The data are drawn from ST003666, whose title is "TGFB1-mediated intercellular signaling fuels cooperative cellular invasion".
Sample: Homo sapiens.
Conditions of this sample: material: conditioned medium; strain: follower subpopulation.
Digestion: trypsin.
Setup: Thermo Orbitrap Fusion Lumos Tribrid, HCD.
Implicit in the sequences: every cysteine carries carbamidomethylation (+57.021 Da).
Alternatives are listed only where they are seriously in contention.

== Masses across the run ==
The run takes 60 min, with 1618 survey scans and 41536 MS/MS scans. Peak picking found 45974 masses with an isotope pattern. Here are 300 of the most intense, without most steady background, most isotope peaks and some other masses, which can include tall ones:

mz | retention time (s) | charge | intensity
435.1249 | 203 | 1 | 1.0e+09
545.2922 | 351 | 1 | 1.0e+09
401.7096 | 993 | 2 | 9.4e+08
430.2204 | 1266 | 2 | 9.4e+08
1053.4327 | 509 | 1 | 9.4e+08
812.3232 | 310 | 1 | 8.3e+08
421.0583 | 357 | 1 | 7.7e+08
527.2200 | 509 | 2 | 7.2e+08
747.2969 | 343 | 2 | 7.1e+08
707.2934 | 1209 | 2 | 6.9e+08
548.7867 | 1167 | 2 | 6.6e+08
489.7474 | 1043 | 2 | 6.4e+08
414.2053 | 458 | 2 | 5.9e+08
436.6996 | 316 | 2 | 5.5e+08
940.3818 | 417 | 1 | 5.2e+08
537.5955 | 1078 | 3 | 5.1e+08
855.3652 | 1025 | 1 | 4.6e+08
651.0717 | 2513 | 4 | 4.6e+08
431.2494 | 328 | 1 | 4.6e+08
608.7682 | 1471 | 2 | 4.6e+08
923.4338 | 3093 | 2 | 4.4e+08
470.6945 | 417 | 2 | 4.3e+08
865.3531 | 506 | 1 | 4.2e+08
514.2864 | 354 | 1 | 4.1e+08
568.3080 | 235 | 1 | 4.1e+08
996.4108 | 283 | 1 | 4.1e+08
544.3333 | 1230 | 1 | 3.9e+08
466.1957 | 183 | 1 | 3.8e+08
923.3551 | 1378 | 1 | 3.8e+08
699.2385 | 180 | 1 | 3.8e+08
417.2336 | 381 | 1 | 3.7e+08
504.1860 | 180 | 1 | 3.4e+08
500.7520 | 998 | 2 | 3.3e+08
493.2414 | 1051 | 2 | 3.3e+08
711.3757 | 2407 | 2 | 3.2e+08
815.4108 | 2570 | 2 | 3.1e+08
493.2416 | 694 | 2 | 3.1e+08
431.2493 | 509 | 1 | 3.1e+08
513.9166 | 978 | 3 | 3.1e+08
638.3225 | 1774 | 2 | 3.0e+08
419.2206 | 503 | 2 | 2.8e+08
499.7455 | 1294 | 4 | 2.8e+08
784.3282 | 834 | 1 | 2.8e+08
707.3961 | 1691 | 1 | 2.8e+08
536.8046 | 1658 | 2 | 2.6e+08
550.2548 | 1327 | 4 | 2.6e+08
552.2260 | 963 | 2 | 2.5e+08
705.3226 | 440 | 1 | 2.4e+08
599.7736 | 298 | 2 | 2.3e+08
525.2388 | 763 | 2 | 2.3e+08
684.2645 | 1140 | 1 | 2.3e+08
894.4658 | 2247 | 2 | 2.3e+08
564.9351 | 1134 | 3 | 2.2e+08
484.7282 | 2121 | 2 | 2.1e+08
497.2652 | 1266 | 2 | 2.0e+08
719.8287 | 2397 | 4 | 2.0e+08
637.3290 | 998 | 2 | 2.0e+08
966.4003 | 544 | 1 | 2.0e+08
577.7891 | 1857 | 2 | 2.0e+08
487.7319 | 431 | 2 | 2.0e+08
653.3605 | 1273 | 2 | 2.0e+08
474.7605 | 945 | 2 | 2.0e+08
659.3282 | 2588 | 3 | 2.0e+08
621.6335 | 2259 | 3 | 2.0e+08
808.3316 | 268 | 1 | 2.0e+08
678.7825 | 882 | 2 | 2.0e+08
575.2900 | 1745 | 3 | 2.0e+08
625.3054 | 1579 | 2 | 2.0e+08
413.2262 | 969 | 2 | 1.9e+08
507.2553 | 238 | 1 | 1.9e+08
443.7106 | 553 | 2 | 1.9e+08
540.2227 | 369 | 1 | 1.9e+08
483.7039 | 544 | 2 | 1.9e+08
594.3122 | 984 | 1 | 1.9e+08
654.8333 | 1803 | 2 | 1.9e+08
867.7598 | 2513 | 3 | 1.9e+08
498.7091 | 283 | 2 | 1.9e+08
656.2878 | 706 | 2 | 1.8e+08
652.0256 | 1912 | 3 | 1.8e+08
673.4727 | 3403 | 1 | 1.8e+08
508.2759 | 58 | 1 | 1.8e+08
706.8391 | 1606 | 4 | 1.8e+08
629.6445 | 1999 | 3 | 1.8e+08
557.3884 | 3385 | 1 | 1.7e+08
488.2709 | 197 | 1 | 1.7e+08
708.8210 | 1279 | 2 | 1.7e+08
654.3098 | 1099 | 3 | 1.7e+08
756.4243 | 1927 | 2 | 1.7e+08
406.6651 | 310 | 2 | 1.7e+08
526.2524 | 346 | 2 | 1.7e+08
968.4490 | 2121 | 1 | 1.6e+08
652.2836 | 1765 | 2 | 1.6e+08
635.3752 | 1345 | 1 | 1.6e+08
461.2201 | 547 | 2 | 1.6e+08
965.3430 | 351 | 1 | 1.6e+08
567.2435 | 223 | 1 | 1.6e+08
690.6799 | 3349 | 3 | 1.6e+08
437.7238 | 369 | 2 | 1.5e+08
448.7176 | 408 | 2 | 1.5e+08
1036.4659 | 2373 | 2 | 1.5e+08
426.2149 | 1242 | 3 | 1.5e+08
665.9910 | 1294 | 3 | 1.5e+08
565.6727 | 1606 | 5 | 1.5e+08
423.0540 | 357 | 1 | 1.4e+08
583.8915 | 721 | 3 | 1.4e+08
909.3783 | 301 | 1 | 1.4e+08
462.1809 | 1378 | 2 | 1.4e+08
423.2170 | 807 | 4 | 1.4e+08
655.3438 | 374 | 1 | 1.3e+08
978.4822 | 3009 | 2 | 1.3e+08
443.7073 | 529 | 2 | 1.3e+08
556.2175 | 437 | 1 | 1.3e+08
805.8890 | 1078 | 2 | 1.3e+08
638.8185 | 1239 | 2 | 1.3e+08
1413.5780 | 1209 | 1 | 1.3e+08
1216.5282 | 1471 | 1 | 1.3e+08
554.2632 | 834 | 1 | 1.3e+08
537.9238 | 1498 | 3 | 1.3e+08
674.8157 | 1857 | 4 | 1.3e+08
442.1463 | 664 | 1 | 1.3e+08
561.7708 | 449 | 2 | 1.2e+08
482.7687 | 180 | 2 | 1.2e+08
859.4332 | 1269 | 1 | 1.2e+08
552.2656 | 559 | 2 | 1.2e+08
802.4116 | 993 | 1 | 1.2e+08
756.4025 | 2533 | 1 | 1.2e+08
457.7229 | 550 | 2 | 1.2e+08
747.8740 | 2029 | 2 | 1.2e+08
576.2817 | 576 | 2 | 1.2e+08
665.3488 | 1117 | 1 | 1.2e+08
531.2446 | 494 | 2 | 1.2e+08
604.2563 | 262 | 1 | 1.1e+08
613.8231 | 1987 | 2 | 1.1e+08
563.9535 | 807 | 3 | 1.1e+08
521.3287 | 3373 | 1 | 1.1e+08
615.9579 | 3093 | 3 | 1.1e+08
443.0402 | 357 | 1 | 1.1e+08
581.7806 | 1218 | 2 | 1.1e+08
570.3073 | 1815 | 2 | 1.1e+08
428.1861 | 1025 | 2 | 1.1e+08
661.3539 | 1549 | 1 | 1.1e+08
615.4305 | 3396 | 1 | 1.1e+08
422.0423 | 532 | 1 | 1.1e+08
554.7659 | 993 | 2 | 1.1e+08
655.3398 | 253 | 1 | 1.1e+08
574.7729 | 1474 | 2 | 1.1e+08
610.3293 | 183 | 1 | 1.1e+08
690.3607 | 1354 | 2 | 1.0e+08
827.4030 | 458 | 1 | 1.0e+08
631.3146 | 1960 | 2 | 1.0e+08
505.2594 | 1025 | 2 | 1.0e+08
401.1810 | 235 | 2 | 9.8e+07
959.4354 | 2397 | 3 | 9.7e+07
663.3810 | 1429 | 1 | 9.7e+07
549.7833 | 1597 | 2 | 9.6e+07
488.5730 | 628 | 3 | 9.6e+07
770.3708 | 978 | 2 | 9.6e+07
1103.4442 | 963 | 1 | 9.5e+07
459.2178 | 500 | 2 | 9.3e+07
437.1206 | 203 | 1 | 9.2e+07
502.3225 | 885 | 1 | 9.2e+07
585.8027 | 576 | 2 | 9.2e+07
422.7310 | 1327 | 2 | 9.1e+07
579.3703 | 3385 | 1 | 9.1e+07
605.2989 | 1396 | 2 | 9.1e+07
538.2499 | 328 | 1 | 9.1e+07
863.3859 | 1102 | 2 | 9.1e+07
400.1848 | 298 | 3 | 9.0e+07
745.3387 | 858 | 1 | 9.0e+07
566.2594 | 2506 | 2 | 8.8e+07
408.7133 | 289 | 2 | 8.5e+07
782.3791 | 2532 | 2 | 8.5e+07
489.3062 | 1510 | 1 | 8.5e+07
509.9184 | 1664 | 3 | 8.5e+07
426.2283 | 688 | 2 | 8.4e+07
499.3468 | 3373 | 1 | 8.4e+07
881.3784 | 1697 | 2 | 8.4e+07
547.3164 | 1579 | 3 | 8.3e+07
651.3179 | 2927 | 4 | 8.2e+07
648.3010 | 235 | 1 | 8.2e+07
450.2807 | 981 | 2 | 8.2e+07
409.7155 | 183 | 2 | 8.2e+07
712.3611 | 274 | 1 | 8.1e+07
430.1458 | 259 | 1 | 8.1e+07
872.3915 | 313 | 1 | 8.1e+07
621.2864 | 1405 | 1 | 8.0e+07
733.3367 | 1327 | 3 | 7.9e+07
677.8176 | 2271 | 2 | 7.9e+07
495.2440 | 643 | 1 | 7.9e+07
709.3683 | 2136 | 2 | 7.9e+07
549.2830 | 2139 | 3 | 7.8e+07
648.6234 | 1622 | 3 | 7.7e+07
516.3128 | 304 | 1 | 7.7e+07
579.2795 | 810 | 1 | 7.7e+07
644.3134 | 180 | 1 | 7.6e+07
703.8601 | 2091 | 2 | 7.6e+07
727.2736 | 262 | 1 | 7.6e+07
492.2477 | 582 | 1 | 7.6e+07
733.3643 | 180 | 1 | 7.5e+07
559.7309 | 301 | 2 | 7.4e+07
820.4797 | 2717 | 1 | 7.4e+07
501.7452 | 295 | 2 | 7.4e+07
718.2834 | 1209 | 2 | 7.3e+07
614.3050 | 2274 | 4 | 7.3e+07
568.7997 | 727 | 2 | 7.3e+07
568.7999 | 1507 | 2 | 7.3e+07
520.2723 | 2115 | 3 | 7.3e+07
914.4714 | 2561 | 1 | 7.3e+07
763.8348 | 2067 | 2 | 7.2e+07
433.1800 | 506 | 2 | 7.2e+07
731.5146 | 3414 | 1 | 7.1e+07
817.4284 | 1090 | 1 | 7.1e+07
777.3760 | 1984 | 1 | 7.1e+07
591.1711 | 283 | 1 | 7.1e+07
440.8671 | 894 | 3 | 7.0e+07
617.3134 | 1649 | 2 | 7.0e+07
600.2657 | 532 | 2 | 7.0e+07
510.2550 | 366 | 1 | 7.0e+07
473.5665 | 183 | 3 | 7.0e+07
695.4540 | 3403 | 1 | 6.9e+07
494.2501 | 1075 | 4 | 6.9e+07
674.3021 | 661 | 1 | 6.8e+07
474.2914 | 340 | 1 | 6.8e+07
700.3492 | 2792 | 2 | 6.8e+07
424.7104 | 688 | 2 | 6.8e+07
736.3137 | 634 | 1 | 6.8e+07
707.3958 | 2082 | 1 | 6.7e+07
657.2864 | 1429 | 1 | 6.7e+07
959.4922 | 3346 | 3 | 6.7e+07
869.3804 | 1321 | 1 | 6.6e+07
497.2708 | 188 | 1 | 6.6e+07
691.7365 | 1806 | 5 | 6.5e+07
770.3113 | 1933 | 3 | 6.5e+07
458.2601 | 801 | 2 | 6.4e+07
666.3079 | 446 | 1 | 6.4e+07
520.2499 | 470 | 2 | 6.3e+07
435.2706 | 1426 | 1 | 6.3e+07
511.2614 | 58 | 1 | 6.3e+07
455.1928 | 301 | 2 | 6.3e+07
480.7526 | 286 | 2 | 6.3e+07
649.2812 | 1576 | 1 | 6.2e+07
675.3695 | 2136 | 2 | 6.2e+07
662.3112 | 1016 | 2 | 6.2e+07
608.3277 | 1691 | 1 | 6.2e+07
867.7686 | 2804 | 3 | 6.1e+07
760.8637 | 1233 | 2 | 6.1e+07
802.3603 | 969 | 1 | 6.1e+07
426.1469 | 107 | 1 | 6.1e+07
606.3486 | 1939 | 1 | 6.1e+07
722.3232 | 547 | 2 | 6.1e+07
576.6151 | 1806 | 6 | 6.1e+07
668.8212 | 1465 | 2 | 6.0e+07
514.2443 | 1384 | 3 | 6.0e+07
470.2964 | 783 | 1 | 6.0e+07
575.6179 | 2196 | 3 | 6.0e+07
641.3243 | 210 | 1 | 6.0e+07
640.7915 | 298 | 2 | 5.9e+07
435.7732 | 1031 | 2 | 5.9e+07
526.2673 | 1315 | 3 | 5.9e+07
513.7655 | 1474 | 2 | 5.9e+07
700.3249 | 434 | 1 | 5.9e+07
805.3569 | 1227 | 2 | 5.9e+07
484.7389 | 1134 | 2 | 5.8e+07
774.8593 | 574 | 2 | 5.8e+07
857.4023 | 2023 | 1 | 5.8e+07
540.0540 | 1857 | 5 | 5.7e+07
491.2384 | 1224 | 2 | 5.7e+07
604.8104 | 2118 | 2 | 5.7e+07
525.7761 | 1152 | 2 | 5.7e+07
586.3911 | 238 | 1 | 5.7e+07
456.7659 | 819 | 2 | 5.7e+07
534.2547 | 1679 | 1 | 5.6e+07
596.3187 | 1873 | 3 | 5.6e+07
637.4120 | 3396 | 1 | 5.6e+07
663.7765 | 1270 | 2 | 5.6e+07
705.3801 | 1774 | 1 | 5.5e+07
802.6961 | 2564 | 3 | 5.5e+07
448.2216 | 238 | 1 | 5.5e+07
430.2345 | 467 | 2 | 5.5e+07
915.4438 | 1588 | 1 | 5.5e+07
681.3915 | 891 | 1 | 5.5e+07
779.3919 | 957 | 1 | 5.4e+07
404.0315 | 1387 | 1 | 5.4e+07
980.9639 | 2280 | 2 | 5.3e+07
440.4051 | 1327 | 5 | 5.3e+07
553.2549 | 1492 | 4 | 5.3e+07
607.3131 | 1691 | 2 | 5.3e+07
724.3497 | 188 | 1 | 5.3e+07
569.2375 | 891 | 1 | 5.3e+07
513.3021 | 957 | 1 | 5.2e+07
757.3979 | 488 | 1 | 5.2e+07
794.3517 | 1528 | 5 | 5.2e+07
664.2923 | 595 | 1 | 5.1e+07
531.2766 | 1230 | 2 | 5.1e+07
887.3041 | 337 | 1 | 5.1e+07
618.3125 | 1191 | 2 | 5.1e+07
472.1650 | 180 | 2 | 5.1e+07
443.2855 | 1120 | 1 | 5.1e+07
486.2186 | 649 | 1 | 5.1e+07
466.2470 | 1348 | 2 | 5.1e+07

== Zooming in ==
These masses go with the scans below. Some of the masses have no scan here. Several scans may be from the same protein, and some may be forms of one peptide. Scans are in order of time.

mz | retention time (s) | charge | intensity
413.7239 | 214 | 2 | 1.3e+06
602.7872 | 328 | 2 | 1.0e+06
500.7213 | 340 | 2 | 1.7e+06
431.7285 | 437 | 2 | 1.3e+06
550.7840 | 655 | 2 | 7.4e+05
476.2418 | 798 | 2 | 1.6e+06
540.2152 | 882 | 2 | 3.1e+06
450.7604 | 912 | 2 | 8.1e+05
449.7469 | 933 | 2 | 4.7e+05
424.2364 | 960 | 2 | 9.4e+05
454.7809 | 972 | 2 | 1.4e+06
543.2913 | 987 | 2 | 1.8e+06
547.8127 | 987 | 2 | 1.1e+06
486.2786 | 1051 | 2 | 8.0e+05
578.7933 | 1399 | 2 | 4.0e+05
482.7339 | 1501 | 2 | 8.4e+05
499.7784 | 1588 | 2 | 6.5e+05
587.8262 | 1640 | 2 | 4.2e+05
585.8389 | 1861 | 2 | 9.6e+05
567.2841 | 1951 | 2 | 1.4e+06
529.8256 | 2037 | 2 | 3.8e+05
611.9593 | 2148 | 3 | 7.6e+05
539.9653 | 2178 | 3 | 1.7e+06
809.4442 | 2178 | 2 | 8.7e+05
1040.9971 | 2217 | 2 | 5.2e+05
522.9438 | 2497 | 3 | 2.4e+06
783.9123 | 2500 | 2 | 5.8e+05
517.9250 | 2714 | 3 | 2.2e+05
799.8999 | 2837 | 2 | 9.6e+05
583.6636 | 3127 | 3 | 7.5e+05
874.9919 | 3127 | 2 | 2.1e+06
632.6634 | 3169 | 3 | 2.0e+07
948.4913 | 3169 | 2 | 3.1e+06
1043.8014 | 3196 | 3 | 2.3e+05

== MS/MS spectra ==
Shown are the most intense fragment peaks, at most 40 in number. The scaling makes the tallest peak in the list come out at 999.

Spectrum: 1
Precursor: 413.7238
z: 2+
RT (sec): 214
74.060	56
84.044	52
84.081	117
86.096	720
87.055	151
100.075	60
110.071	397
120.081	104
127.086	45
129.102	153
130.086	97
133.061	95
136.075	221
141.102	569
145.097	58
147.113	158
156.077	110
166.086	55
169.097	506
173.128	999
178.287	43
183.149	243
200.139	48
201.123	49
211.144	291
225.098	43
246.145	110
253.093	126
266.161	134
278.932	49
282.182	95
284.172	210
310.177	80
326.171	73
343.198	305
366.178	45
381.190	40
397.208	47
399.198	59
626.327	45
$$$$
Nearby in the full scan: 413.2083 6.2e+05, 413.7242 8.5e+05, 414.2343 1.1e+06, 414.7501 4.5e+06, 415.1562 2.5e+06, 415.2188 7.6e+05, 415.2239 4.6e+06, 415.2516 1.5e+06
Interpretation: SLNLDHK
Probability correct: 50%
Protein: Multifunctional procollagen lysine hydroxylase and glycosyltransferase LH3 (PLOD3, O60568), if the peptide is right
Interpreted peaks: imm. K-NH3 at 84.08, imm. L/I at 86.10, imm. N at 87.06, imm. H at 110.07, y1-H2O at 129.10, y1-NH3 at 130.09, y1 at 147.11, a2 at 173.13, b2 at 201.12, internal DH-CO at 225.10, internal DH at 253.09, y2-H2O at 266.16, y2 at 284.17, internal LDH at 366.18, y3-H2O at 381.19, y3 at 399.20, y5 at 626.33

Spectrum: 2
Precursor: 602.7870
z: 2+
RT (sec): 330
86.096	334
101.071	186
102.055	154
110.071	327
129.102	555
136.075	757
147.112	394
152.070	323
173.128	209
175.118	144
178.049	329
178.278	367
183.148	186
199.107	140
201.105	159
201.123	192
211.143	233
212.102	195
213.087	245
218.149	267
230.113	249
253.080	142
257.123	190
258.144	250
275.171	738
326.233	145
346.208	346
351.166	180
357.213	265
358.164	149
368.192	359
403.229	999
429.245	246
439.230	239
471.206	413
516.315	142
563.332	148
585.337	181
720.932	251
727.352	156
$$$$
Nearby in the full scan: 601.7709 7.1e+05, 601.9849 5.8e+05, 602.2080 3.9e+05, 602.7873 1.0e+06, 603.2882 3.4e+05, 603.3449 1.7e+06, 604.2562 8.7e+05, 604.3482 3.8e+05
Interpretation: KLDPGSEETQT
Probability correct: 40%
Protein: Elongation factor 1-gamma (EEF1G, P26641), if the peptide is right
Interpreted peaks: imm. L/I at 86.10, imm. Q at 101.07, y1-H2O at 102.06, y2-H2O at 230.11, b3 at 357.21, b7 at 727.35

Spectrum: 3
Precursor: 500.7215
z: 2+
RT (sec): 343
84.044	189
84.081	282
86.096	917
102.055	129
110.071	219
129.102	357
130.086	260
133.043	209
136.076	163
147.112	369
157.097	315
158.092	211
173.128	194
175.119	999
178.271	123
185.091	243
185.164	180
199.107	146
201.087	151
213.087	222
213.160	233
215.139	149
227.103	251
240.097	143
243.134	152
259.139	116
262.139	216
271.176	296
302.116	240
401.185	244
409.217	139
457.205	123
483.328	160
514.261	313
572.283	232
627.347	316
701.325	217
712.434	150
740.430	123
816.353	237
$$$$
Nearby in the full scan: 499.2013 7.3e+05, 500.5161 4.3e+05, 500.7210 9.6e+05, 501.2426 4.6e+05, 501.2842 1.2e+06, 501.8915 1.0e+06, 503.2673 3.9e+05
Interpretation: SPDEYYAR
Probability correct: 99%
Protein: Multifunctional procollagen lysine hydroxylase and glycosyltransferase LH3 (PLOD3, O60568)
Interpreted peaks: imm. E-H2O at 84.04, imm. E at 102.06, imm. Y at 136.08, a2 at 157.10, y1-NH3 at 158.09, y1 at 175.12, b2 at 185.09, y3 at 409.22, y7++ at 457.21, y4 at 572.28, y5 at 701.33, y6 at 816.35

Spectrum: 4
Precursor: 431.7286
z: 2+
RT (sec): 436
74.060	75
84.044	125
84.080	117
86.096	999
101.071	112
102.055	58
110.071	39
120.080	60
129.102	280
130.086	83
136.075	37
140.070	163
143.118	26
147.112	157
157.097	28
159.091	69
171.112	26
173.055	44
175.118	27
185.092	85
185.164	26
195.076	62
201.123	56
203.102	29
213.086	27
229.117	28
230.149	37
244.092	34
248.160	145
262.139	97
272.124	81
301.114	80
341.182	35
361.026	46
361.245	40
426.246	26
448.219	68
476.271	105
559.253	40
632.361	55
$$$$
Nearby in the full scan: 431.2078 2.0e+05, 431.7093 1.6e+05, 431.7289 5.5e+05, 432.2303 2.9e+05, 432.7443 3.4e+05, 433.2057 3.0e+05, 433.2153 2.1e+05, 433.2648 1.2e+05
Interpretation: ETGVDLTK
Probability correct: 90%
Protein: Stress-70 protein, mitochondrial (HSPA9, P38646)
Interpreted peaks: imm. T at 74.06, imm. E-H2O at 84.04, imm. K-NH3 at 84.08, imm. L/I at 86.10, a1 at 102.06, y1-H2O at 129.10, y1-NH3 at 130.09, y1 at 147.11, internal GV at 157.10, internal DL-CO at 201.12, a2 at 203.10, b2-H2O at 213.09, internal DL at 229.12, y2-H2O at 230.15, y2 at 248.16, internal GVD at 272.12, y3 at 361.25, y4 at 476.27, y6 at 632.36

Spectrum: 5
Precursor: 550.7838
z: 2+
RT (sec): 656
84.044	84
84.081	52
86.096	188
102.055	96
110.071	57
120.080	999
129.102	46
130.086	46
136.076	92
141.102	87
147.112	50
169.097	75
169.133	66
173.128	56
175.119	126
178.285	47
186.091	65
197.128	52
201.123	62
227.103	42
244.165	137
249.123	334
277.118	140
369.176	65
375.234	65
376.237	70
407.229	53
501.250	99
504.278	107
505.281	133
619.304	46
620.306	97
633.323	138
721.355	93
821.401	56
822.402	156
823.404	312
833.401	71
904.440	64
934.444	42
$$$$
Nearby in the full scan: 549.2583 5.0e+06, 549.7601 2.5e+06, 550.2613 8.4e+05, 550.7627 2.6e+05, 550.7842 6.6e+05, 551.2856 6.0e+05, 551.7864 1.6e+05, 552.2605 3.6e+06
Interpretation: VPAAEPEYPK
Probability correct: 99%
Protein: Adenylate kinase 2, mitochondrial (AK2, P54819)
Interpreted peaks: imm. E-H2O at 84.04, imm. K-NH3 at 84.08, imm. E at 102.06, y1-H2O at 129.10, y1-NH3 at 130.09, imm. Y at 136.08, y1 at 147.11, a2 at 169.13, b2 at 197.13, y2 at 244.17, y3 at 407.23, y9++ at 501.25, y5 at 633.32, y7 at 833.40, y8 at 904.44

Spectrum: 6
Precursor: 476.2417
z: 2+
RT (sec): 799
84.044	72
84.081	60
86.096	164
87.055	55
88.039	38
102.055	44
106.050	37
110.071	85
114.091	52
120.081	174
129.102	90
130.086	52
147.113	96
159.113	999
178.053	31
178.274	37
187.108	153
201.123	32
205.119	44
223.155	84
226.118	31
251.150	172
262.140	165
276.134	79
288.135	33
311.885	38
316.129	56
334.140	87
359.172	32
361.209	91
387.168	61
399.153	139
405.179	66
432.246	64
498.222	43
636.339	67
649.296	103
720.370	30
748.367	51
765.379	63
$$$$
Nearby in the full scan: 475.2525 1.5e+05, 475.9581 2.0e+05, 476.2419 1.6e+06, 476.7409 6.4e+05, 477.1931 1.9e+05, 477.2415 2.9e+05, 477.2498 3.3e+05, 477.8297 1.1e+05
Interpretation: SVEGFAVDK
Probability correct: 99%
Protein: Puromycin-sensitive aminopeptidase (NPEPPS, P55786)
Interpreted peaks: imm. E-H2O at 84.04, imm. K-NH3 at 84.08, imm. D at 88.04, imm. E at 102.06, imm. F at 120.08, y1-H2O at 129.10, y1-NH3 at 130.09, y1 at 147.11, a2 at 159.11, b2 at 187.11, y2 at 262.14, internal GFA at 276.13, internal EGF-H2O at 316.13, internal EGF at 334.14, y3 at 361.21, internal EGFA at 405.18, y4 at 432.25, y6 at 636.34, y7 at 765.38

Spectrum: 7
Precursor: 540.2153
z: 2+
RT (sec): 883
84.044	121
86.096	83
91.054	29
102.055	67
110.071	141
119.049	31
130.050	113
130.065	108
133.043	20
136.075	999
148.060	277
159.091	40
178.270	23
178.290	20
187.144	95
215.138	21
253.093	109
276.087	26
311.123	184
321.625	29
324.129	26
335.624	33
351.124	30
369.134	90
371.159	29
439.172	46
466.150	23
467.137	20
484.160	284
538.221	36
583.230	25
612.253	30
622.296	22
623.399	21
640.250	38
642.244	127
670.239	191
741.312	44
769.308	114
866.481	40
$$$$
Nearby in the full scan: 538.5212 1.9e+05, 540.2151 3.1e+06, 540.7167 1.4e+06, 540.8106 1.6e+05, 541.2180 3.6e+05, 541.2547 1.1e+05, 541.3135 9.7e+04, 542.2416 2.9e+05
Interpretation: CAHDWVYE
Probability correct: 98%
Protein: Nucleoside diphosphate kinase B (NME2, P22392) (or a close relative)
Interpreted peaks: imm. E-H2O at 84.04, imm. E at 102.06, imm. H at 110.07, y1-H2O at 130.05, a1 at 133.04, imm. Y at 136.08, y1 at 148.06, imm. W at 159.09, internal HD at 253.09, y2 at 311.12, internal AHD at 324.13, b5++ at 335.62, b3-H2O at 351.12, b3 at 369.13, internal HDW at 439.17, b4-H2O at 466.15, b4 at 484.16, a5 at 642.24, b5 at 670.24, a6 at 741.31, b6 at 769.31

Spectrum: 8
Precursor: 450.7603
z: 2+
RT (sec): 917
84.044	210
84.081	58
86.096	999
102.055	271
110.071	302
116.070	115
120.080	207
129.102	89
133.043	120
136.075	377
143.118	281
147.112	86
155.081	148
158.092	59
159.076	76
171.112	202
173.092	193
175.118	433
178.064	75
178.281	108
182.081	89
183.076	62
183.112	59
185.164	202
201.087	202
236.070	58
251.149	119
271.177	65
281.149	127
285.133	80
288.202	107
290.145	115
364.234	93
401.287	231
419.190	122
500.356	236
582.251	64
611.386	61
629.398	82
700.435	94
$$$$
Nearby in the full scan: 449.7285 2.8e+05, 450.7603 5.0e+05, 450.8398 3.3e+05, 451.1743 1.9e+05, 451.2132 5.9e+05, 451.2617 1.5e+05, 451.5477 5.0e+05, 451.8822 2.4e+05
Interpretation: EAAEVILR
Probability correct: 99%
Protein: T-complex protein 1 subunit beta (CCT2, P78371)
Interpreted peaks: imm. E-H2O at 84.04, imm. L/I at 86.10, a1 at 102.06, y1-NH3 at 158.09, a2 at 173.09, y1 at 175.12, b2-H2O at 183.08, b2 at 201.09, y2-NH3 at 271.18, y2 at 288.20, y3 at 401.29, y4 at 500.36, y5-H2O at 611.39, y5 at 629.40, y6 at 700.44

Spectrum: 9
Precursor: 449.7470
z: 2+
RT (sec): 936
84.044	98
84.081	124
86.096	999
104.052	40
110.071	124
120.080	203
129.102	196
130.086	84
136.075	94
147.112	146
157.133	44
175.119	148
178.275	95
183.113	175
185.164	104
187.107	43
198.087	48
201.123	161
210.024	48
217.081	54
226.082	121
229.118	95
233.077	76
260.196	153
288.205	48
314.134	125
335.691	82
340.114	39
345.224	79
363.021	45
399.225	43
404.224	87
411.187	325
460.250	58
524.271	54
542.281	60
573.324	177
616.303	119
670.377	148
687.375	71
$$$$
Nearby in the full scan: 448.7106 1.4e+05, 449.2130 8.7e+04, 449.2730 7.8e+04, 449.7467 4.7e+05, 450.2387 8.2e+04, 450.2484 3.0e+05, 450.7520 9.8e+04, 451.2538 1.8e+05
Interpretation: LDPPTDLK
Probability correct: 98%
Protein: Vesicle-associated membrane protein-associated protein A (VAPA, Q9P0L0)
Interpreted peaks: imm. K-NH3 at 84.08, imm. L/I at 86.10, y1-H2O at 129.10, y1-NH3 at 130.09, y1 at 147.11, a2 at 201.12, internal TD at 217.08, b2 at 229.12, y2 at 260.20, internal PTD at 314.13, y6++ at 335.69, internal DPPT at 411.19, b5 at 524.27, y5 at 573.32, y6 at 670.38

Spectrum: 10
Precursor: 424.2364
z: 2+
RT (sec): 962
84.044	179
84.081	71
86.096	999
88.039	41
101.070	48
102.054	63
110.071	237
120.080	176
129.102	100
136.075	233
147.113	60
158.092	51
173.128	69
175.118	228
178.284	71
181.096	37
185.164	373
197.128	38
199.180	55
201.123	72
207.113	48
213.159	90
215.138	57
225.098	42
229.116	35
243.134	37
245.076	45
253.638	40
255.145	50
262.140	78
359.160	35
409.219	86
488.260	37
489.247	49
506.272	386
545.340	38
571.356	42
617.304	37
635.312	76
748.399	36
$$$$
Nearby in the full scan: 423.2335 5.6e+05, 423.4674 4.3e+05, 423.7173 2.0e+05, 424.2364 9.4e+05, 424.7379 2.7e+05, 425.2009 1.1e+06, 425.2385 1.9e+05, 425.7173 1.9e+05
Interpretation: VLEPSFR
Probability correct: 95%
Protein: Elongation factor 1-gamma (EEF1G, P26641)
Interpreted peaks: imm. E-H2O at 84.04, imm. L/I at 86.10, imm. E at 102.05, imm. F at 120.08, y1-NH3 at 158.09, y1 at 175.12, a2 at 185.16, b2 at 213.16, internal LE-CO at 215.14, internal LE at 243.13, y4++ at 253.64, y3 at 409.22, y4-H2O at 488.26, y4-NH3 at 489.25, y4 at 506.27, y5-H2O at 617.30, y5 at 635.31, y6 at 748.40

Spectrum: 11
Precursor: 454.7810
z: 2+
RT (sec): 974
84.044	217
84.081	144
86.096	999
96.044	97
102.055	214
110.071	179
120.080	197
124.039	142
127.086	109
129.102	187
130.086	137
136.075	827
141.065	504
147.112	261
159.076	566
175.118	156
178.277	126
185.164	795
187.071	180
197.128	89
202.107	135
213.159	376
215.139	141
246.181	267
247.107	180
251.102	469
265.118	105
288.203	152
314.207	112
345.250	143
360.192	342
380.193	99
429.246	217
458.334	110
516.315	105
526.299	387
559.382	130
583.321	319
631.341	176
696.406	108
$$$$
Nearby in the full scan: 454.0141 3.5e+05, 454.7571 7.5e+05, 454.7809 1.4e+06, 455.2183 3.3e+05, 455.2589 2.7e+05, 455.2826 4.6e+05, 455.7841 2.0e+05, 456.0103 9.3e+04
Interpretation: VLLGPPGAGK
Probability correct: 99%
Protein: Adenylate kinase 2, mitochondrial (AK2, P54819)
Interpreted peaks: imm. K-NH3 at 84.08, imm. L/I at 86.10, y1-H2O at 129.10, y1-NH3 at 130.09, y1 at 147.11, a2 at 185.16, b2 at 213.16, internal PPGAG at 380.19, y5 at 429.25, y6 at 526.30, y7 at 583.32, y8 at 696.41

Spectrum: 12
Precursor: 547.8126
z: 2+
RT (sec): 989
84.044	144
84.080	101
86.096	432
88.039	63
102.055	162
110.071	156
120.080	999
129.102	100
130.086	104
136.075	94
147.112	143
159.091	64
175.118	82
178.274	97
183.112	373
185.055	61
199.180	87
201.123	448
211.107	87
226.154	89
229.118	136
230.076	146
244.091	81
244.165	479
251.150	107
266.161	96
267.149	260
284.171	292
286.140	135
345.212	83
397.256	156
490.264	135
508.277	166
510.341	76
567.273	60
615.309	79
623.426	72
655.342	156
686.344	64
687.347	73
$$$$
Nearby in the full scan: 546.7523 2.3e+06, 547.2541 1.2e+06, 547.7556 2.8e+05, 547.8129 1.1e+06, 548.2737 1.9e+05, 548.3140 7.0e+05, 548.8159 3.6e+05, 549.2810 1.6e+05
Interpretation: EVENLILHK
Probability correct: 99%
Protein: Urokinase-type plasminogen activator (PLAU, P00749)
Interpreted peaks: imm. E-H2O at 84.04, imm. K-NH3 at 84.08, imm. L/I at 86.10, a1 at 102.06, imm. H at 110.07, y1-H2O at 129.10, y1-NH3 at 130.09, y1 at 147.11, a2 at 201.12, b2-H2O at 211.11, b2 at 229.12, y2-H2O at 266.16, y2-NH3 at 267.15, y2 at 284.17, y3 at 397.26, y4 at 510.34, b5-H2O at 567.27, y5 at 623.43

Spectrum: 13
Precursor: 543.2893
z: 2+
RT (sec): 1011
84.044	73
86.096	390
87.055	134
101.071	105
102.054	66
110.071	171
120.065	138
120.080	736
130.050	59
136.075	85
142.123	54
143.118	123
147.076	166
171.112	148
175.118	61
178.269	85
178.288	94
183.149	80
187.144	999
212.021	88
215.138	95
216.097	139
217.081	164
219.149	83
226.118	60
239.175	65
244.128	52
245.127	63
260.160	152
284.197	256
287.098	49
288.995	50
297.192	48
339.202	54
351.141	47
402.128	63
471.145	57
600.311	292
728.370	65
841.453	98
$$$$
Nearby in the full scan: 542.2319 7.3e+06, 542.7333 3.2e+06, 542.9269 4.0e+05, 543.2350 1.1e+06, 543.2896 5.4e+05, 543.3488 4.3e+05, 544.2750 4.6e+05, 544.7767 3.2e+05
Interpretation: FPLQPEAQR
Probability correct: 70%
Protein: Twinfilin-2 (TWF2, Q6IBS0), if the peptide is right
Interpreted peaks: imm. E-H2O at 84.04, imm. L/I at 86.10, imm. Q at 101.07, imm. E at 102.05, imm. F at 120.08, y1 at 175.12, b2 at 245.13, internal PLQ at 339.20, y5 at 600.31, y6 at 728.37, y7 at 841.45

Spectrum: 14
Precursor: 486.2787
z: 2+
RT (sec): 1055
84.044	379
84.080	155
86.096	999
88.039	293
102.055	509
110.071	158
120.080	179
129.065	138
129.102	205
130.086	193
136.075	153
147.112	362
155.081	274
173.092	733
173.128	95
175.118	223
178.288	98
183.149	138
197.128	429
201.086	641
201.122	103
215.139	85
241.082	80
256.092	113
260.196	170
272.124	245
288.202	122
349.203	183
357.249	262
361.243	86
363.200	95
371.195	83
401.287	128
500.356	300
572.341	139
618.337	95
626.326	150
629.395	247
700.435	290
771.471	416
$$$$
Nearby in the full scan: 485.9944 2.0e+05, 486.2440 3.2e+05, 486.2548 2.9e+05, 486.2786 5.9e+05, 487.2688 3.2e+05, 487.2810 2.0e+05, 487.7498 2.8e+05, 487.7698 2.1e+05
Relative to scan 8, the neutral mass is about 71.04 Da heavier. Recurring here: that scan's y1, y2, y3, y4, y5 and y6. Shifted by that mass: that scan's b2 to 272.12 (b3 here).
Interpretation: AEAAEVILR
Probability correct: 99%
Protein: T-complex protein 1 subunit beta (CCT2, P78371)
Interpreted peaks: imm. E-H2O at 84.04, imm. L/I at 86.10, imm. E at 102.06, a2 at 173.09, y1 at 175.12, b2 at 201.09, b3 at 272.12, y2 at 288.20, internal AAEV at 371.20, y3 at 401.29, y4 at 500.36, y5 at 629.40, y6 at 700.44, y7 at 771.47

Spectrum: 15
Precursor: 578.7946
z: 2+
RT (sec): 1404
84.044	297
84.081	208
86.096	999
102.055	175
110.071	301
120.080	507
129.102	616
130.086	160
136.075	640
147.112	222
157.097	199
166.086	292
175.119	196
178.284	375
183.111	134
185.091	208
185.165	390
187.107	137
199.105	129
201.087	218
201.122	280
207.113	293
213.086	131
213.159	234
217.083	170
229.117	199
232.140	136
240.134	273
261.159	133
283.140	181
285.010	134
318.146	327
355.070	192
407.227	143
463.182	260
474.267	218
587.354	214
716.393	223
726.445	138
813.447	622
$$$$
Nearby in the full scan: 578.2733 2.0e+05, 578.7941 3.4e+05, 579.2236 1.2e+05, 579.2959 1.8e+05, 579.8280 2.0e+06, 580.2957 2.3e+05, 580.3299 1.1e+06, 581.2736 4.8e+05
Interpretation: LDDPEILEGR
Probability correct: 99%
Protein: S-methyl-5'-thioadenosine phosphorylase (MTAP, Q13126)
Interpreted peaks: imm. E-H2O at 84.04, imm. L/I at 86.10, imm. E at 102.06, y1 at 175.12, a2 at 201.12, b2 at 229.12, y2 at 232.14, y7++ at 407.23, y4 at 474.27, y5 at 587.35, y6 at 716.39, y7 at 813.45

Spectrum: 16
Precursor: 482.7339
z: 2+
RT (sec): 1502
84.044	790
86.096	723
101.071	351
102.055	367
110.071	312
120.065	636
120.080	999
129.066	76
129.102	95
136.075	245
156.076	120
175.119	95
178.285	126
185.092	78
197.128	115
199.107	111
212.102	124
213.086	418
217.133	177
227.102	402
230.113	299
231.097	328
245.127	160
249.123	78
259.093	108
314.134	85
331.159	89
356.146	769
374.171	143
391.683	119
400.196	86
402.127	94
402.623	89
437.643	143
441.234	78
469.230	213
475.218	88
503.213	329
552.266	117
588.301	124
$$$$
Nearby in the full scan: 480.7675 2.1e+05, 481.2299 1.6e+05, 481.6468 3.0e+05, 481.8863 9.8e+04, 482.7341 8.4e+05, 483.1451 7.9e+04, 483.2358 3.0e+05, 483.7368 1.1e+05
Interpretation: FPEELTQT
Probability correct: 95%
Protein: Elongation factor 1-gamma (EEF1G, P26641)
Interpreted peaks: imm. E-H2O at 84.04, imm. L/I at 86.10, imm. Q at 101.07, y1-H2O at 102.06, y1 at 120.07, imm. F at 120.08, internal PE-CO at 199.11, a2 at 217.13, internal PE at 227.10, y2-H2O at 230.11, y2-NH3 at 231.10, b2 at 245.13, internal EE at 259.09, y3-H2O at 331.16, internal PEE at 356.15, b3 at 374.17, internal PEEL at 469.23, a4 at 475.22, b4 at 503.21

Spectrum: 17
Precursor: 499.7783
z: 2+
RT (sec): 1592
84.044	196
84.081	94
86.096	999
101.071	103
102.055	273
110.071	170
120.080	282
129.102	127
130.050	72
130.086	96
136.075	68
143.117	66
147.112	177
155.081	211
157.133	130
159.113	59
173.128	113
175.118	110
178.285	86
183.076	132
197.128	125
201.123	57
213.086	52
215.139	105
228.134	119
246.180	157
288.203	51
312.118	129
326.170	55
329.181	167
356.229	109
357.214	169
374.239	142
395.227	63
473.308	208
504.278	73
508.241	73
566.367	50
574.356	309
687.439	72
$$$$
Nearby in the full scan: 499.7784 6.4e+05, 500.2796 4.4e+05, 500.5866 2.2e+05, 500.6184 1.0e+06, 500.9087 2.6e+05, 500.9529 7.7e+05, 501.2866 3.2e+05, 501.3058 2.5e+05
Interpretation: [-17.0265]-QAELTVQVK
Probability correct: 99%
Protein: Poliovirus receptor (PVR, P15151)
Interpreted peaks: a1 at 84.04, imm. K-NH3 at 84.08, imm. L/I at 86.10, imm. Q at 101.07, imm. E at 102.06, y1-H2O at 129.10, y1-NH3 at 130.09, y1 at 147.11, a2 at 155.08, internal TV-CO at 173.13, b2 at 183.08, internal LT-H2O at 197.13, internal TV at 201.12, internal LT at 215.14, internal VQ at 228.13, y2 at 246.18, b3 at 312.12, internal TVQ at 329.18, y3-H2O at 356.23, y3-NH3 at 357.21, y3 at 374.24, y4 at 473.31, b5-H2O at 508.24, y5 at 574.36, y6 at 687.44

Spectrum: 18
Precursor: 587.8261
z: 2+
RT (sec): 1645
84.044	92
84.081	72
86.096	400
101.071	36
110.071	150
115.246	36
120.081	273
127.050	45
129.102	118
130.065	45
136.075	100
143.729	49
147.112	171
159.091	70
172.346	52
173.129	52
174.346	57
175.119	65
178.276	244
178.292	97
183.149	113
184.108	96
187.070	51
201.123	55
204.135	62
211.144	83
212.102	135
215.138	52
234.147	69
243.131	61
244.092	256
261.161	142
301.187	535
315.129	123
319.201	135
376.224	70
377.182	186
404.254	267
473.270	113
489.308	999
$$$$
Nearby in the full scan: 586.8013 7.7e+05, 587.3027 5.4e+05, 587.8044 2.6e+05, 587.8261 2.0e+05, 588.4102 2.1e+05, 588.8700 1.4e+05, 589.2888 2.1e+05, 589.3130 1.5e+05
Interpretation: not identified

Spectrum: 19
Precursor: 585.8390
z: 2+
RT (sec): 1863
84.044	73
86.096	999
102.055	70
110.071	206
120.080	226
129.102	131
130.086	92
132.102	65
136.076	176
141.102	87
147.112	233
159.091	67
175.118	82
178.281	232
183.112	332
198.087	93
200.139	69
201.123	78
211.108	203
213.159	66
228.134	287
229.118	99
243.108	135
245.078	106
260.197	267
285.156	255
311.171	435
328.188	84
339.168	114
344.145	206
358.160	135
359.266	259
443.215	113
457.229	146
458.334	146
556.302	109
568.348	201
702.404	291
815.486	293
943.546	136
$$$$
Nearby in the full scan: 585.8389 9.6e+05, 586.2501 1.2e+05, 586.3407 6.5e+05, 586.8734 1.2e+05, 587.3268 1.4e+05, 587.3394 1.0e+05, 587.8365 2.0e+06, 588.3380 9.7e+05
Interpretation: LNGALDEVVLK
Probability correct: 99%
Protein: Multifunctional procollagen lysine hydroxylase and glycosyltransferase LH3 (PLOD3, O60568)
Interpreted peaks: imm. E-H2O at 84.04, imm. L/I at 86.10, imm. E at 102.06, y1-H2O at 129.10, y1-NH3 at 130.09, y1 at 147.11, a2 at 200.14, internal LD-CO at 201.12, b2-NH3 at 211.11, internal VL at 213.16, b2 at 228.13, internal LD at 229.12, internal NGA at 243.11, internal DE at 245.08, y2 at 260.20, b3 at 285.16, internal EVV at 328.19, b4-NH3 at 339.17, internal DEV at 344.15, internal LDE at 358.16, y3 at 359.27, internal DEVV at 443.22, internal LDEV at 457.23, y4 at 458.33, y6 at 702.40, y7 at 815.49, y9 at 943.55

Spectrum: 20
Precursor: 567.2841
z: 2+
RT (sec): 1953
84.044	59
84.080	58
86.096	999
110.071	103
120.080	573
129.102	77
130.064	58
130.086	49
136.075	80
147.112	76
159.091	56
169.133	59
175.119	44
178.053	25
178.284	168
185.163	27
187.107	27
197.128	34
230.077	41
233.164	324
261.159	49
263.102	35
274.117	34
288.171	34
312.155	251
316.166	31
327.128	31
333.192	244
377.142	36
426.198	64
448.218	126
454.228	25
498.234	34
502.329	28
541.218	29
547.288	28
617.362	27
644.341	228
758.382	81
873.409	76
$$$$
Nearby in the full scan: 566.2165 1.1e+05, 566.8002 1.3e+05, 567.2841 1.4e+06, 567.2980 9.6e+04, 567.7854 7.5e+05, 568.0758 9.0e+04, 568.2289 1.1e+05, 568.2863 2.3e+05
Interpretation: IFDNPVDWK
Probability correct: 99%
Protein: Multifunctional procollagen lysine hydroxylase and glycosyltransferase LH3 (PLOD3, O60568)
Interpreted peaks: imm. K-NH3 at 84.08, imm. L/I at 86.10, imm. F at 120.08, y1-H2O at 129.10, y1-NH3 at 130.09, y1 at 147.11, imm. W at 159.09, internal PV-CO at 169.13, internal PV at 197.13, internal DN at 230.08, a2 at 233.16, b2 at 261.16, internal FD at 263.10, internal PVD at 312.16, y2-NH3 at 316.17, internal DNP at 327.13, y2 at 333.19, internal FDN at 377.14, internal DNPV at 426.20, y3 at 448.22, internal PVDW at 498.23, y4 at 547.29, y5 at 644.34, y6 at 758.38, y7 at 873.41

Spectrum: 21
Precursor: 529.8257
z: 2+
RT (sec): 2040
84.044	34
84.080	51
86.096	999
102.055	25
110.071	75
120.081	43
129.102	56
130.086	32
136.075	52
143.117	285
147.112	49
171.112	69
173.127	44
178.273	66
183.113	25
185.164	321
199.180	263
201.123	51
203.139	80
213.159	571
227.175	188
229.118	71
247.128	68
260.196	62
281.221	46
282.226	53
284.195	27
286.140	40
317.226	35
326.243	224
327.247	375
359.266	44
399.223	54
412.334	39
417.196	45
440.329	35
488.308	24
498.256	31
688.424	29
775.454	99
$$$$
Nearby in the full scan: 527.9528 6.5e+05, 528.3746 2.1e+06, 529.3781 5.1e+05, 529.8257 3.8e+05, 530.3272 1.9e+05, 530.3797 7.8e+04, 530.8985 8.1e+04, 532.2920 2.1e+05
Interpretation: GIISTVEVLK
Probability correct: 95%
Protein: Puromycin-sensitive aminopeptidase (NPEPPS, P55786)
Interpreted peaks: imm. E-H2O at 84.04, imm. K-NH3 at 84.08, imm. L/I at 86.10, imm. E at 102.06, y1-H2O at 129.10, y1-NH3 at 130.09, a2 at 143.12, y1 at 147.11, b2 at 171.11, y2 at 260.20, b3 at 284.20, y3 at 359.27, internal STVE at 417.20, y4 at 488.31, y6 at 688.42, y7 at 775.45

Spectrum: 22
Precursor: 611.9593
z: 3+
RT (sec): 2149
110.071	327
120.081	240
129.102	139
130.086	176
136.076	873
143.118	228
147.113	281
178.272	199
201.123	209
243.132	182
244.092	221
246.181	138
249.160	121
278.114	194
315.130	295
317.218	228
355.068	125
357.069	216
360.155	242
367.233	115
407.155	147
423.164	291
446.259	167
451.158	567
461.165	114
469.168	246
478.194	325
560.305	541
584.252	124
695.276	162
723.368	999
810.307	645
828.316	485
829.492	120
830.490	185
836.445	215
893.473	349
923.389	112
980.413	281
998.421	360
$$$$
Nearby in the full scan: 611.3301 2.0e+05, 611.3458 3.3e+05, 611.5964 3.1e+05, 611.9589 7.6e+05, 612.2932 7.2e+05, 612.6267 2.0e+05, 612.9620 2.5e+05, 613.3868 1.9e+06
Interpretation: EDSHPFDLGLYNEAVK
Probability correct: 99%
Protein: Replication protein A 14 kDa subunit (RPA3, P35244)
Interpreted peaks: imm. H at 110.07, imm. F at 120.08, y1-H2O at 129.10, y1-NH3 at 130.09, imm. Y at 136.08, y1 at 147.11, internal NE at 244.09, y2 at 246.18, internal YN at 278.11, internal NEA at 315.13, y3 at 317.22, internal PFD at 360.16, internal YNE at 407.16, y4 at 446.26, b4-H2O at 451.16, b4 at 469.17, internal YNEA at 478.19, y5 at 560.31, b6-H2O at 695.28, y6 at 723.37, b7-H2O at 810.31, b7 at 828.32, y7 at 836.45, y8 at 893.47, b8-H2O at 923.39, b9-H2O at 980.41, b9 at 998.42

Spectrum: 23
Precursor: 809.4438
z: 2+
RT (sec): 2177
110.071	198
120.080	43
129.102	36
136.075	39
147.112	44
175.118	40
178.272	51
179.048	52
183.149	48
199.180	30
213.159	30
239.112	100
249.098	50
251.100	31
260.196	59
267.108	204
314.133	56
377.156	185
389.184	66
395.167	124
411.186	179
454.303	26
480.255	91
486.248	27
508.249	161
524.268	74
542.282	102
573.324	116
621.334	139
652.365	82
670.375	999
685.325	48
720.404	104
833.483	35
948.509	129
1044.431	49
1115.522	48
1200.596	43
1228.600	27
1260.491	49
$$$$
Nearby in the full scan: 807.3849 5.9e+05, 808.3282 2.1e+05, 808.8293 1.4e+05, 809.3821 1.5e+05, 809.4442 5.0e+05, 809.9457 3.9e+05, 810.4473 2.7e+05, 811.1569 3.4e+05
Against scan 9, the neutral mass is about 719.39 Da heavier. The peaks in common include that scan's y1, y2, y5 and y6. Shifted by that mass: scan 9's b2 to 948.51 (b8 here).
Interpretation: HEQILVLDPPTDLK
Probability correct: 99%
Protein: Vesicle-associated membrane protein-associated protein A (VAPA, Q9P0L0)
Interpreted peaks: imm. H at 110.07, y1-H2O at 129.10, y1 at 147.11, internal LV at 213.16, a2 at 239.11, b2-H2O at 249.10, y2 at 260.20, b2 at 267.11, internal PTD at 314.13, b3-H2O at 377.16, b3 at 395.17, internal DPPT at 411.19, internal QILV at 454.30, a4 at 480.26, b4 at 508.25, internal PPTDL at 524.27, y5 at 573.32, b5 at 621.33, y6-H2O at 652.37, y6 at 670.38, b6 at 720.40, b7 at 833.48, b8 at 948.51

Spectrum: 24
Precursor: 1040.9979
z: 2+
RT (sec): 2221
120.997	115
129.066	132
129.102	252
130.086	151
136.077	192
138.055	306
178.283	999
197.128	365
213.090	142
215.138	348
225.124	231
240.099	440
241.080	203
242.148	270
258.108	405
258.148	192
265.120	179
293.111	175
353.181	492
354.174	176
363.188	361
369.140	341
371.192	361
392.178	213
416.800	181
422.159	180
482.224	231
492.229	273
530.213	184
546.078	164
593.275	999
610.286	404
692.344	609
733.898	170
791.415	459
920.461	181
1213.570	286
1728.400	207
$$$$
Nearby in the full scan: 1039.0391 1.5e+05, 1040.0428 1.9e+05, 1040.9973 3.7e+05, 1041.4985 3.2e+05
Interpretation: ELQQELQEYEVVTESEK
Probability correct: 85%
Protein: Synapse-associated protein 1 (SYAP1, Q96A49)
Interpreted peaks: y1-H2O at 129.10, y1-NH3 at 130.09, imm. Y at 136.08, a2 at 215.14, b2-H2O at 225.12, internal QE-H2O at 240.10, internal LQ at 242.15, internal QE at 258.11, y2-H2O at 258.15, internal EY-CO at 265.12, internal EY at 293.11, b3-H2O at 353.18, y3 at 363.19, b3 at 371.19, internal YEV at 392.18, internal EYE at 422.16, b4-NH3 at 482.22, y4 at 492.23, y5 at 593.28, b5-H2O at 610.29, y6 at 692.34, y7 at 791.42, y8 at 920.46

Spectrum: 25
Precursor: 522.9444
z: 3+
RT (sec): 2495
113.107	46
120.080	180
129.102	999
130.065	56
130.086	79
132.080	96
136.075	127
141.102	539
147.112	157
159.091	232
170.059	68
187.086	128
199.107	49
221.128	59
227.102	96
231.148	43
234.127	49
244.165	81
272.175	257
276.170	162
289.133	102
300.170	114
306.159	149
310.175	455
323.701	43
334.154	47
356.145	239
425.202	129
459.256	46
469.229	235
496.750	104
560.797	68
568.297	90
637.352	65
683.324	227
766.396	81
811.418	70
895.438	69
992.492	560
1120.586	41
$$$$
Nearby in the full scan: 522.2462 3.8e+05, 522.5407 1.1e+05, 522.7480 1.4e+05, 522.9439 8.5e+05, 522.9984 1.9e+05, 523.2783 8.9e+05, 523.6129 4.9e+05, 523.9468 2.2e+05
Interpretation: LWFKPEELVDYK
Probability correct: 98%
Protein: Nucleoside diphosphate kinase B (NME2, P22392)
Interpreted peaks: imm. F at 120.08, y1-H2O at 129.10, y1-NH3 at 130.09, imm. Y at 136.08, y1 at 147.11, imm. W at 159.09, internal PE-CO at 199.11, internal PE at 227.10, a2 at 272.18, internal FK at 276.17, b2 at 300.17, internal WF-CO at 306.16, y2 at 310.18, internal WF at 334.15, internal PEE at 356.15, y3 at 425.20, internal PEEL at 469.23, y8++ at 496.75, y9++ at 560.80, internal PEELV at 568.30, y5 at 637.35, internal PEELVD at 683.32, y6 at 766.40, y7 at 895.44, y8 at 992.49, y9 at 1120.59

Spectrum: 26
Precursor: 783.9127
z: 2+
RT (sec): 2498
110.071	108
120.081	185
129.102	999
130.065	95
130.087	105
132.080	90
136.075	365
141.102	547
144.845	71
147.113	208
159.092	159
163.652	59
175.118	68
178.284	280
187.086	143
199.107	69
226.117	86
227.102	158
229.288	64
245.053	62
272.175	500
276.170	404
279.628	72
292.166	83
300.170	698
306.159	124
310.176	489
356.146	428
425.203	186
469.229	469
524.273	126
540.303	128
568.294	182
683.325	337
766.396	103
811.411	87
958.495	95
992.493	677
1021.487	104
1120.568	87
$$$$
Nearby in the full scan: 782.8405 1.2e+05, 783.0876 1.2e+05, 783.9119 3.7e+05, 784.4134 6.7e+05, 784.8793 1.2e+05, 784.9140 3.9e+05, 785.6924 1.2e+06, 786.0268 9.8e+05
The same neutral mass as scan 25, at another charge and at about the same time. Recurring here: that scan's b2, y1, y2, y3, y6 and y8.
Interpretation: LWFKPEELVDYK
Probability correct: 99%
Protein: Nucleoside diphosphate kinase B (NME2, P22392)
Interpreted peaks: imm. F at 120.08, y1-H2O at 129.10, y1-NH3 at 130.09, imm. Y at 136.08, y1 at 147.11, imm. W at 159.09, internal PE-CO at 199.11, internal PE at 227.10, a2 at 272.18, internal FK at 276.17, y2-H2O at 292.17, b2 at 300.17, y2 at 310.18, internal PEE at 356.15, y3 at 425.20, internal PEEL at 469.23, y4 at 524.27, internal PEELV at 568.29, internal PEELVD at 683.33, y6 at 766.40, y8 at 992.49

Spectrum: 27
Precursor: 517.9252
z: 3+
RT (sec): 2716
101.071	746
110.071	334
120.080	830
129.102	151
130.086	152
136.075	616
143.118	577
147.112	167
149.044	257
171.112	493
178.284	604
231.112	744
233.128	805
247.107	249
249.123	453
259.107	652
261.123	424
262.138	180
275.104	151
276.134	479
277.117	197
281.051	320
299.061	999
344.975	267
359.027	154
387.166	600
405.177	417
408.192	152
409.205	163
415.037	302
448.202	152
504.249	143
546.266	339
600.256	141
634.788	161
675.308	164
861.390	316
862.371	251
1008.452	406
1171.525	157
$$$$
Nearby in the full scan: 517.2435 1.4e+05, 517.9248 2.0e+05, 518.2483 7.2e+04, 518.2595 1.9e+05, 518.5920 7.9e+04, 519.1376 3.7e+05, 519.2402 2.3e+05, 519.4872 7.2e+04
Interpretation: VALPYFWEHFDK
Probability correct: 99%
Protein: Elongation factor 1-gamma (EEF1G, P26641)
Interpreted peaks: imm. H at 110.07, imm. F at 120.08, y1-H2O at 129.10, y1-NH3 at 130.09, imm. Y at 136.08, a2 at 143.12, y1 at 147.11, b2 at 171.11, y2 at 262.14, internal PYF at 408.19, y3 at 409.21, y4 at 546.27, internal FWEH at 600.26, y9++ at 634.79, y5 at 675.31, y6 at 861.39, y7 at 1008.45, y8 at 1171.53

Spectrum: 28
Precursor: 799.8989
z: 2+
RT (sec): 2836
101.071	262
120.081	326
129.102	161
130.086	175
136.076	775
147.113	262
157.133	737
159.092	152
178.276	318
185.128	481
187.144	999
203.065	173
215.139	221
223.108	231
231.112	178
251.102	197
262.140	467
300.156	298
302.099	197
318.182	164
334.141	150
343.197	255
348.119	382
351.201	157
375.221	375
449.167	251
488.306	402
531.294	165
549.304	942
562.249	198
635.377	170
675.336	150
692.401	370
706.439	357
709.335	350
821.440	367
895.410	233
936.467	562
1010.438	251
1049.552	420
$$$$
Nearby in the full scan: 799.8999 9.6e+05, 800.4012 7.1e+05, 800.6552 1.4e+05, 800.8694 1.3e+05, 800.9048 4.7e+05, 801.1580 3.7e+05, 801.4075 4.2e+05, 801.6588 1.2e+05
Interpretation: LADSYLDEGFLLDK
Probability correct: 99%
Protein: T-complex protein 1 subunit beta (CCT2, P78371)
Interpreted peaks: imm. F at 120.08, y1-H2O at 129.10, y1-NH3 at 130.09, imm. Y at 136.08, y1 at 147.11, a2 at 157.13, b2 at 185.13, internal DS at 203.07, internal SY-CO at 223.11, internal SY at 251.10, y2 at 262.14, b3 at 300.16, internal DEG at 302.10, internal GFL at 318.18, internal EGF at 334.14, y3 at 375.22, internal DEGF at 449.17, y4 at 488.31, y5 at 635.38, y6 at 692.40, y7 at 821.44, y8 at 936.47, y9 at 1049.55

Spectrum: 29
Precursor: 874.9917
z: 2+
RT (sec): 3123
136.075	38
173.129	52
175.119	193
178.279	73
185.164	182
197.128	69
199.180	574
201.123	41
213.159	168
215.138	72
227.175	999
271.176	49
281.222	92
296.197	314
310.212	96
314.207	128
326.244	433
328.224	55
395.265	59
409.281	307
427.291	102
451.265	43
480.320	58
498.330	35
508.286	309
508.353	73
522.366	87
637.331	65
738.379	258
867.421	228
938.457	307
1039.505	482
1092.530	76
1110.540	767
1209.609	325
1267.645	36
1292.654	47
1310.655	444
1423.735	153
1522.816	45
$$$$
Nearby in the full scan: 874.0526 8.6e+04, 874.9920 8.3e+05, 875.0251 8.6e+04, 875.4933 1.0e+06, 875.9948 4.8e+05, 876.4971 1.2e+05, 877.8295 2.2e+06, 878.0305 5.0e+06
Interpretation: LLVITVATAETEGYLR
Probability correct: 99%
Protein: Multifunctional procollagen lysine hydroxylase and glycosyltransferase LH3 (PLOD3, O60568)
Interpreted peaks: imm. Y at 136.08, internal TV-CO at 173.13, y1 at 175.12, internal LV-CO at 185.16, internal IT-H2O at 197.13, a2 at 199.18, internal TV at 201.12, internal LV at 213.16, internal IT at 215.14, b2 at 227.18, y2-NH3 at 271.18, internal VIT-H2O at 296.20, internal VIT at 314.21, b3 at 326.24, internal LVIT at 427.29, y3 at 451.27, y4 at 508.29, b5-H2O at 522.37, y5 at 637.33, y6 at 738.38, y7 at 867.42, y8 at 938.46, y9 at 1039.51, y10-H2O at 1092.53, y10 at 1110.54, y11 at 1209.61, y12-H2O at 1292.65, y12 at 1310.66, y13 at 1423.74, y14 at 1522.82

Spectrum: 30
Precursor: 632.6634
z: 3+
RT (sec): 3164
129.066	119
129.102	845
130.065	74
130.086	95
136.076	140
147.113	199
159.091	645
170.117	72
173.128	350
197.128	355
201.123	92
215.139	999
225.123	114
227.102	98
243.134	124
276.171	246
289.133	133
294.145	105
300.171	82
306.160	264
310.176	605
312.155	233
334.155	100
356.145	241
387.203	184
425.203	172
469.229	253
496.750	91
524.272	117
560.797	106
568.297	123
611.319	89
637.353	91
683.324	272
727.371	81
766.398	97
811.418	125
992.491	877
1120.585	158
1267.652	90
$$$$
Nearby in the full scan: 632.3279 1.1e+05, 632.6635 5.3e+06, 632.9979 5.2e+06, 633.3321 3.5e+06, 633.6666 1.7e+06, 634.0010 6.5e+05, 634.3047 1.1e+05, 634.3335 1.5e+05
Compared with scan 25, the neutral mass is about 329.16 Da heavier. The peaks in common include scan 25's y2, y3, y5, y6, y8, y8++, y9 and y9++.
Interpretation: EISLWFKPEELVDYK
Probability correct: 99%
Protein: Nucleoside diphosphate kinase B (NME2, P22392)
Interpreted peaks: y1-H2O at 129.10, y1-NH3 at 130.09, imm. Y at 136.08, y1 at 147.11, imm. W at 159.09, internal IS-CO at 173.13, internal IS at 201.12, a2 at 215.14, b2-H2O at 225.12, internal PE at 227.10, b2 at 243.13, internal FK at 276.17, internal LW at 300.17, internal WF-CO at 306.16, y2 at 310.18, b3-H2O at 312.16, internal WF at 334.16, internal PEE at 356.15, internal SLW at 387.20, y3 at 425.20, internal PEEL at 469.23, y8++ at 496.75, y4 at 524.27, y9++ at 560.80, internal PEELV at 568.30, b5-H2O at 611.32, y5 at 637.35, internal PEELVD at 683.32, y11++ at 727.37, y6 at 766.40, y8 at 992.49, y9 at 1120.59, y10 at 1267.65

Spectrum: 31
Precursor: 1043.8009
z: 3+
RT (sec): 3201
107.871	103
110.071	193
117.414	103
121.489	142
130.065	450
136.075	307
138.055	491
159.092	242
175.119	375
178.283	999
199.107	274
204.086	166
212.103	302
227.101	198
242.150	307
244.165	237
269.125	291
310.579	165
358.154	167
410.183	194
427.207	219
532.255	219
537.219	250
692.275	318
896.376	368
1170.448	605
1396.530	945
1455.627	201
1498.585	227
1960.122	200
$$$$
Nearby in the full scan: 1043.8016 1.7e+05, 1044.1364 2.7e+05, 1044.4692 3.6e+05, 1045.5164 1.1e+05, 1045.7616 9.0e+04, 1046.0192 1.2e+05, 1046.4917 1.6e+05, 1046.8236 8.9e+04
Interpretation: LQLNYLGNYVPNGWTPEGGCGFCNQDR
Probability correct: 90%
Protein: Multifunctional procollagen lysine hydroxylase and glycosyltransferase LH3 (PLOD3, O60568)
Interpreted peaks: imm. Y at 136.08, imm. W at 159.09, y1 at 175.12, b2 at 242.15, internal PNG at 269.13, y4 at 532.26, y5 at 692.28, y7 at 896.38, y10 at 1170.45, y12 at 1396.53

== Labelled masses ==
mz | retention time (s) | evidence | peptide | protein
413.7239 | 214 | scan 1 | SLNLDHK (uncertain) | PLOD3, if the peptide is right
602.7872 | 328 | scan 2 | KLDPGSEETQT (only a guess) | EEF1G, if the peptide is right
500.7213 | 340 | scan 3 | SPDEYYAR | PLOD3
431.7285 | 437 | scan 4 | ETGVDLTK | HSPA9
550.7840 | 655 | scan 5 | VPAAEPEYPK | AK2
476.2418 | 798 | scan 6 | SVEGFAVDK | NPEPPS
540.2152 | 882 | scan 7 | CAHDWVYE | NME2 (or a close relative)
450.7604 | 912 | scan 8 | EAAEVILR | CCT2
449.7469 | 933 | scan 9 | LDPPTDLK | VAPA
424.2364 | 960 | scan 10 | VLEPSFR | EEF1G
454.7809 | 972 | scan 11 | VLLGPPGAGK | AK2
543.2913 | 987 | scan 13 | FPLQPEAQR (uncertain) | TWF2, if the peptide is right
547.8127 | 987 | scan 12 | EVENLILHK | PLAU
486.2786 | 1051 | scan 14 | AEAAEVILR | CCT2
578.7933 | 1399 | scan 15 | LDDPEILEGR | MTAP
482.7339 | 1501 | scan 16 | FPEELTQT | EEF1G
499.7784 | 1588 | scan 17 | [-17.0265]-QAELTVQVK | PVR
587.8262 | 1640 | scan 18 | not assigned | -
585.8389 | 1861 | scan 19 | LNGALDEVVLK | PLOD3
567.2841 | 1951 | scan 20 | IFDNPVDWK | PLOD3
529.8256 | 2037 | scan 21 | GIISTVEVLK | NPEPPS
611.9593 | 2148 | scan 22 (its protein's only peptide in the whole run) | EDSHPFDLGLYNEAVK | RPA3 (rests on one peptide)
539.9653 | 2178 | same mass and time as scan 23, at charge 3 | HEQILVLDPPTDLK | VAPA
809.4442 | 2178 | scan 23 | HEQILVLDPPTDLK | VAPA
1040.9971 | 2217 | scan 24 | ELQQELQEYEVVTESEK | SYAP1
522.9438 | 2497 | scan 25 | LWFKPEELVDYK | NME2
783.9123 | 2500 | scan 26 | LWFKPEELVDYK | NME2
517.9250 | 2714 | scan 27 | VALPYFWEHFDK | EEF1G
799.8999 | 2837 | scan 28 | LADSYLDEGFLLDK | CCT2
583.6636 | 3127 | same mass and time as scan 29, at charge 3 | LLVITVATAETEGYLR | PLOD3
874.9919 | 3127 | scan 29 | LLVITVATAETEGYLR | PLOD3
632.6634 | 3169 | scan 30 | EISLWFKPEELVDYK | NME2
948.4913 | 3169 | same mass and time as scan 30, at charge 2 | EISLWFKPEELVDYK | NME2
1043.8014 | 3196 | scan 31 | LQLNYLGNYVPNGWTPEGGCGFCNQDR | PLOD3

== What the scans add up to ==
- Scans 3, 19, 20, 29 and 31: 5 peptides of Multifunctional procollagen lysine hydroxylase and glycosyltransferase LH3 (PLOD3, O60568). These scans cover residues 39-54, 222-232, 260-286, 433-440 and 533-541 of its 738 residues. Scan 1 may belong here too.
- Scans 5 and 11: 2 peptides of Adenylate kinase 2, mitochondrial (AK2, P54819). These scans cover residues 5-14 and 19-28 of its 239 residues.
- Scans 6 and 21: 2 peptides of Puromycin-sensitive aminopeptidase (NPEPPS, P55786). These scans cover residues 629-638 and 855-863 of its 919 residues.
- Scans 7, 25, 26 and 30: 3 peptides of Nucleoside diphosphate kinase B (NME2, P22392). These scans cover residues 129-143 and 145-152 of its 152 residues. 1 of the peptides could also come from a close relative.
- Scans 8, 14 and 28: 3 peptides of T-complex protein 1 subunit beta (CCT2, P78371). These scans cover residues 209-222 and 508-516 of its 535 residues.
- Scans 9 and 23: 2 peptides of Vesicle-associated membrane protein-associated protein A (VAPA, Q9P0L0). These scans cover residues 11-24 of its 249 residues.
- Scans 10, 16 and 27: 3 peptides of Elongation factor 1-gamma (EEF1G, P26641). These scans cover residues 175-181, 305-316 and 328-335 of its 437 residues. Scan 2 may belong here too.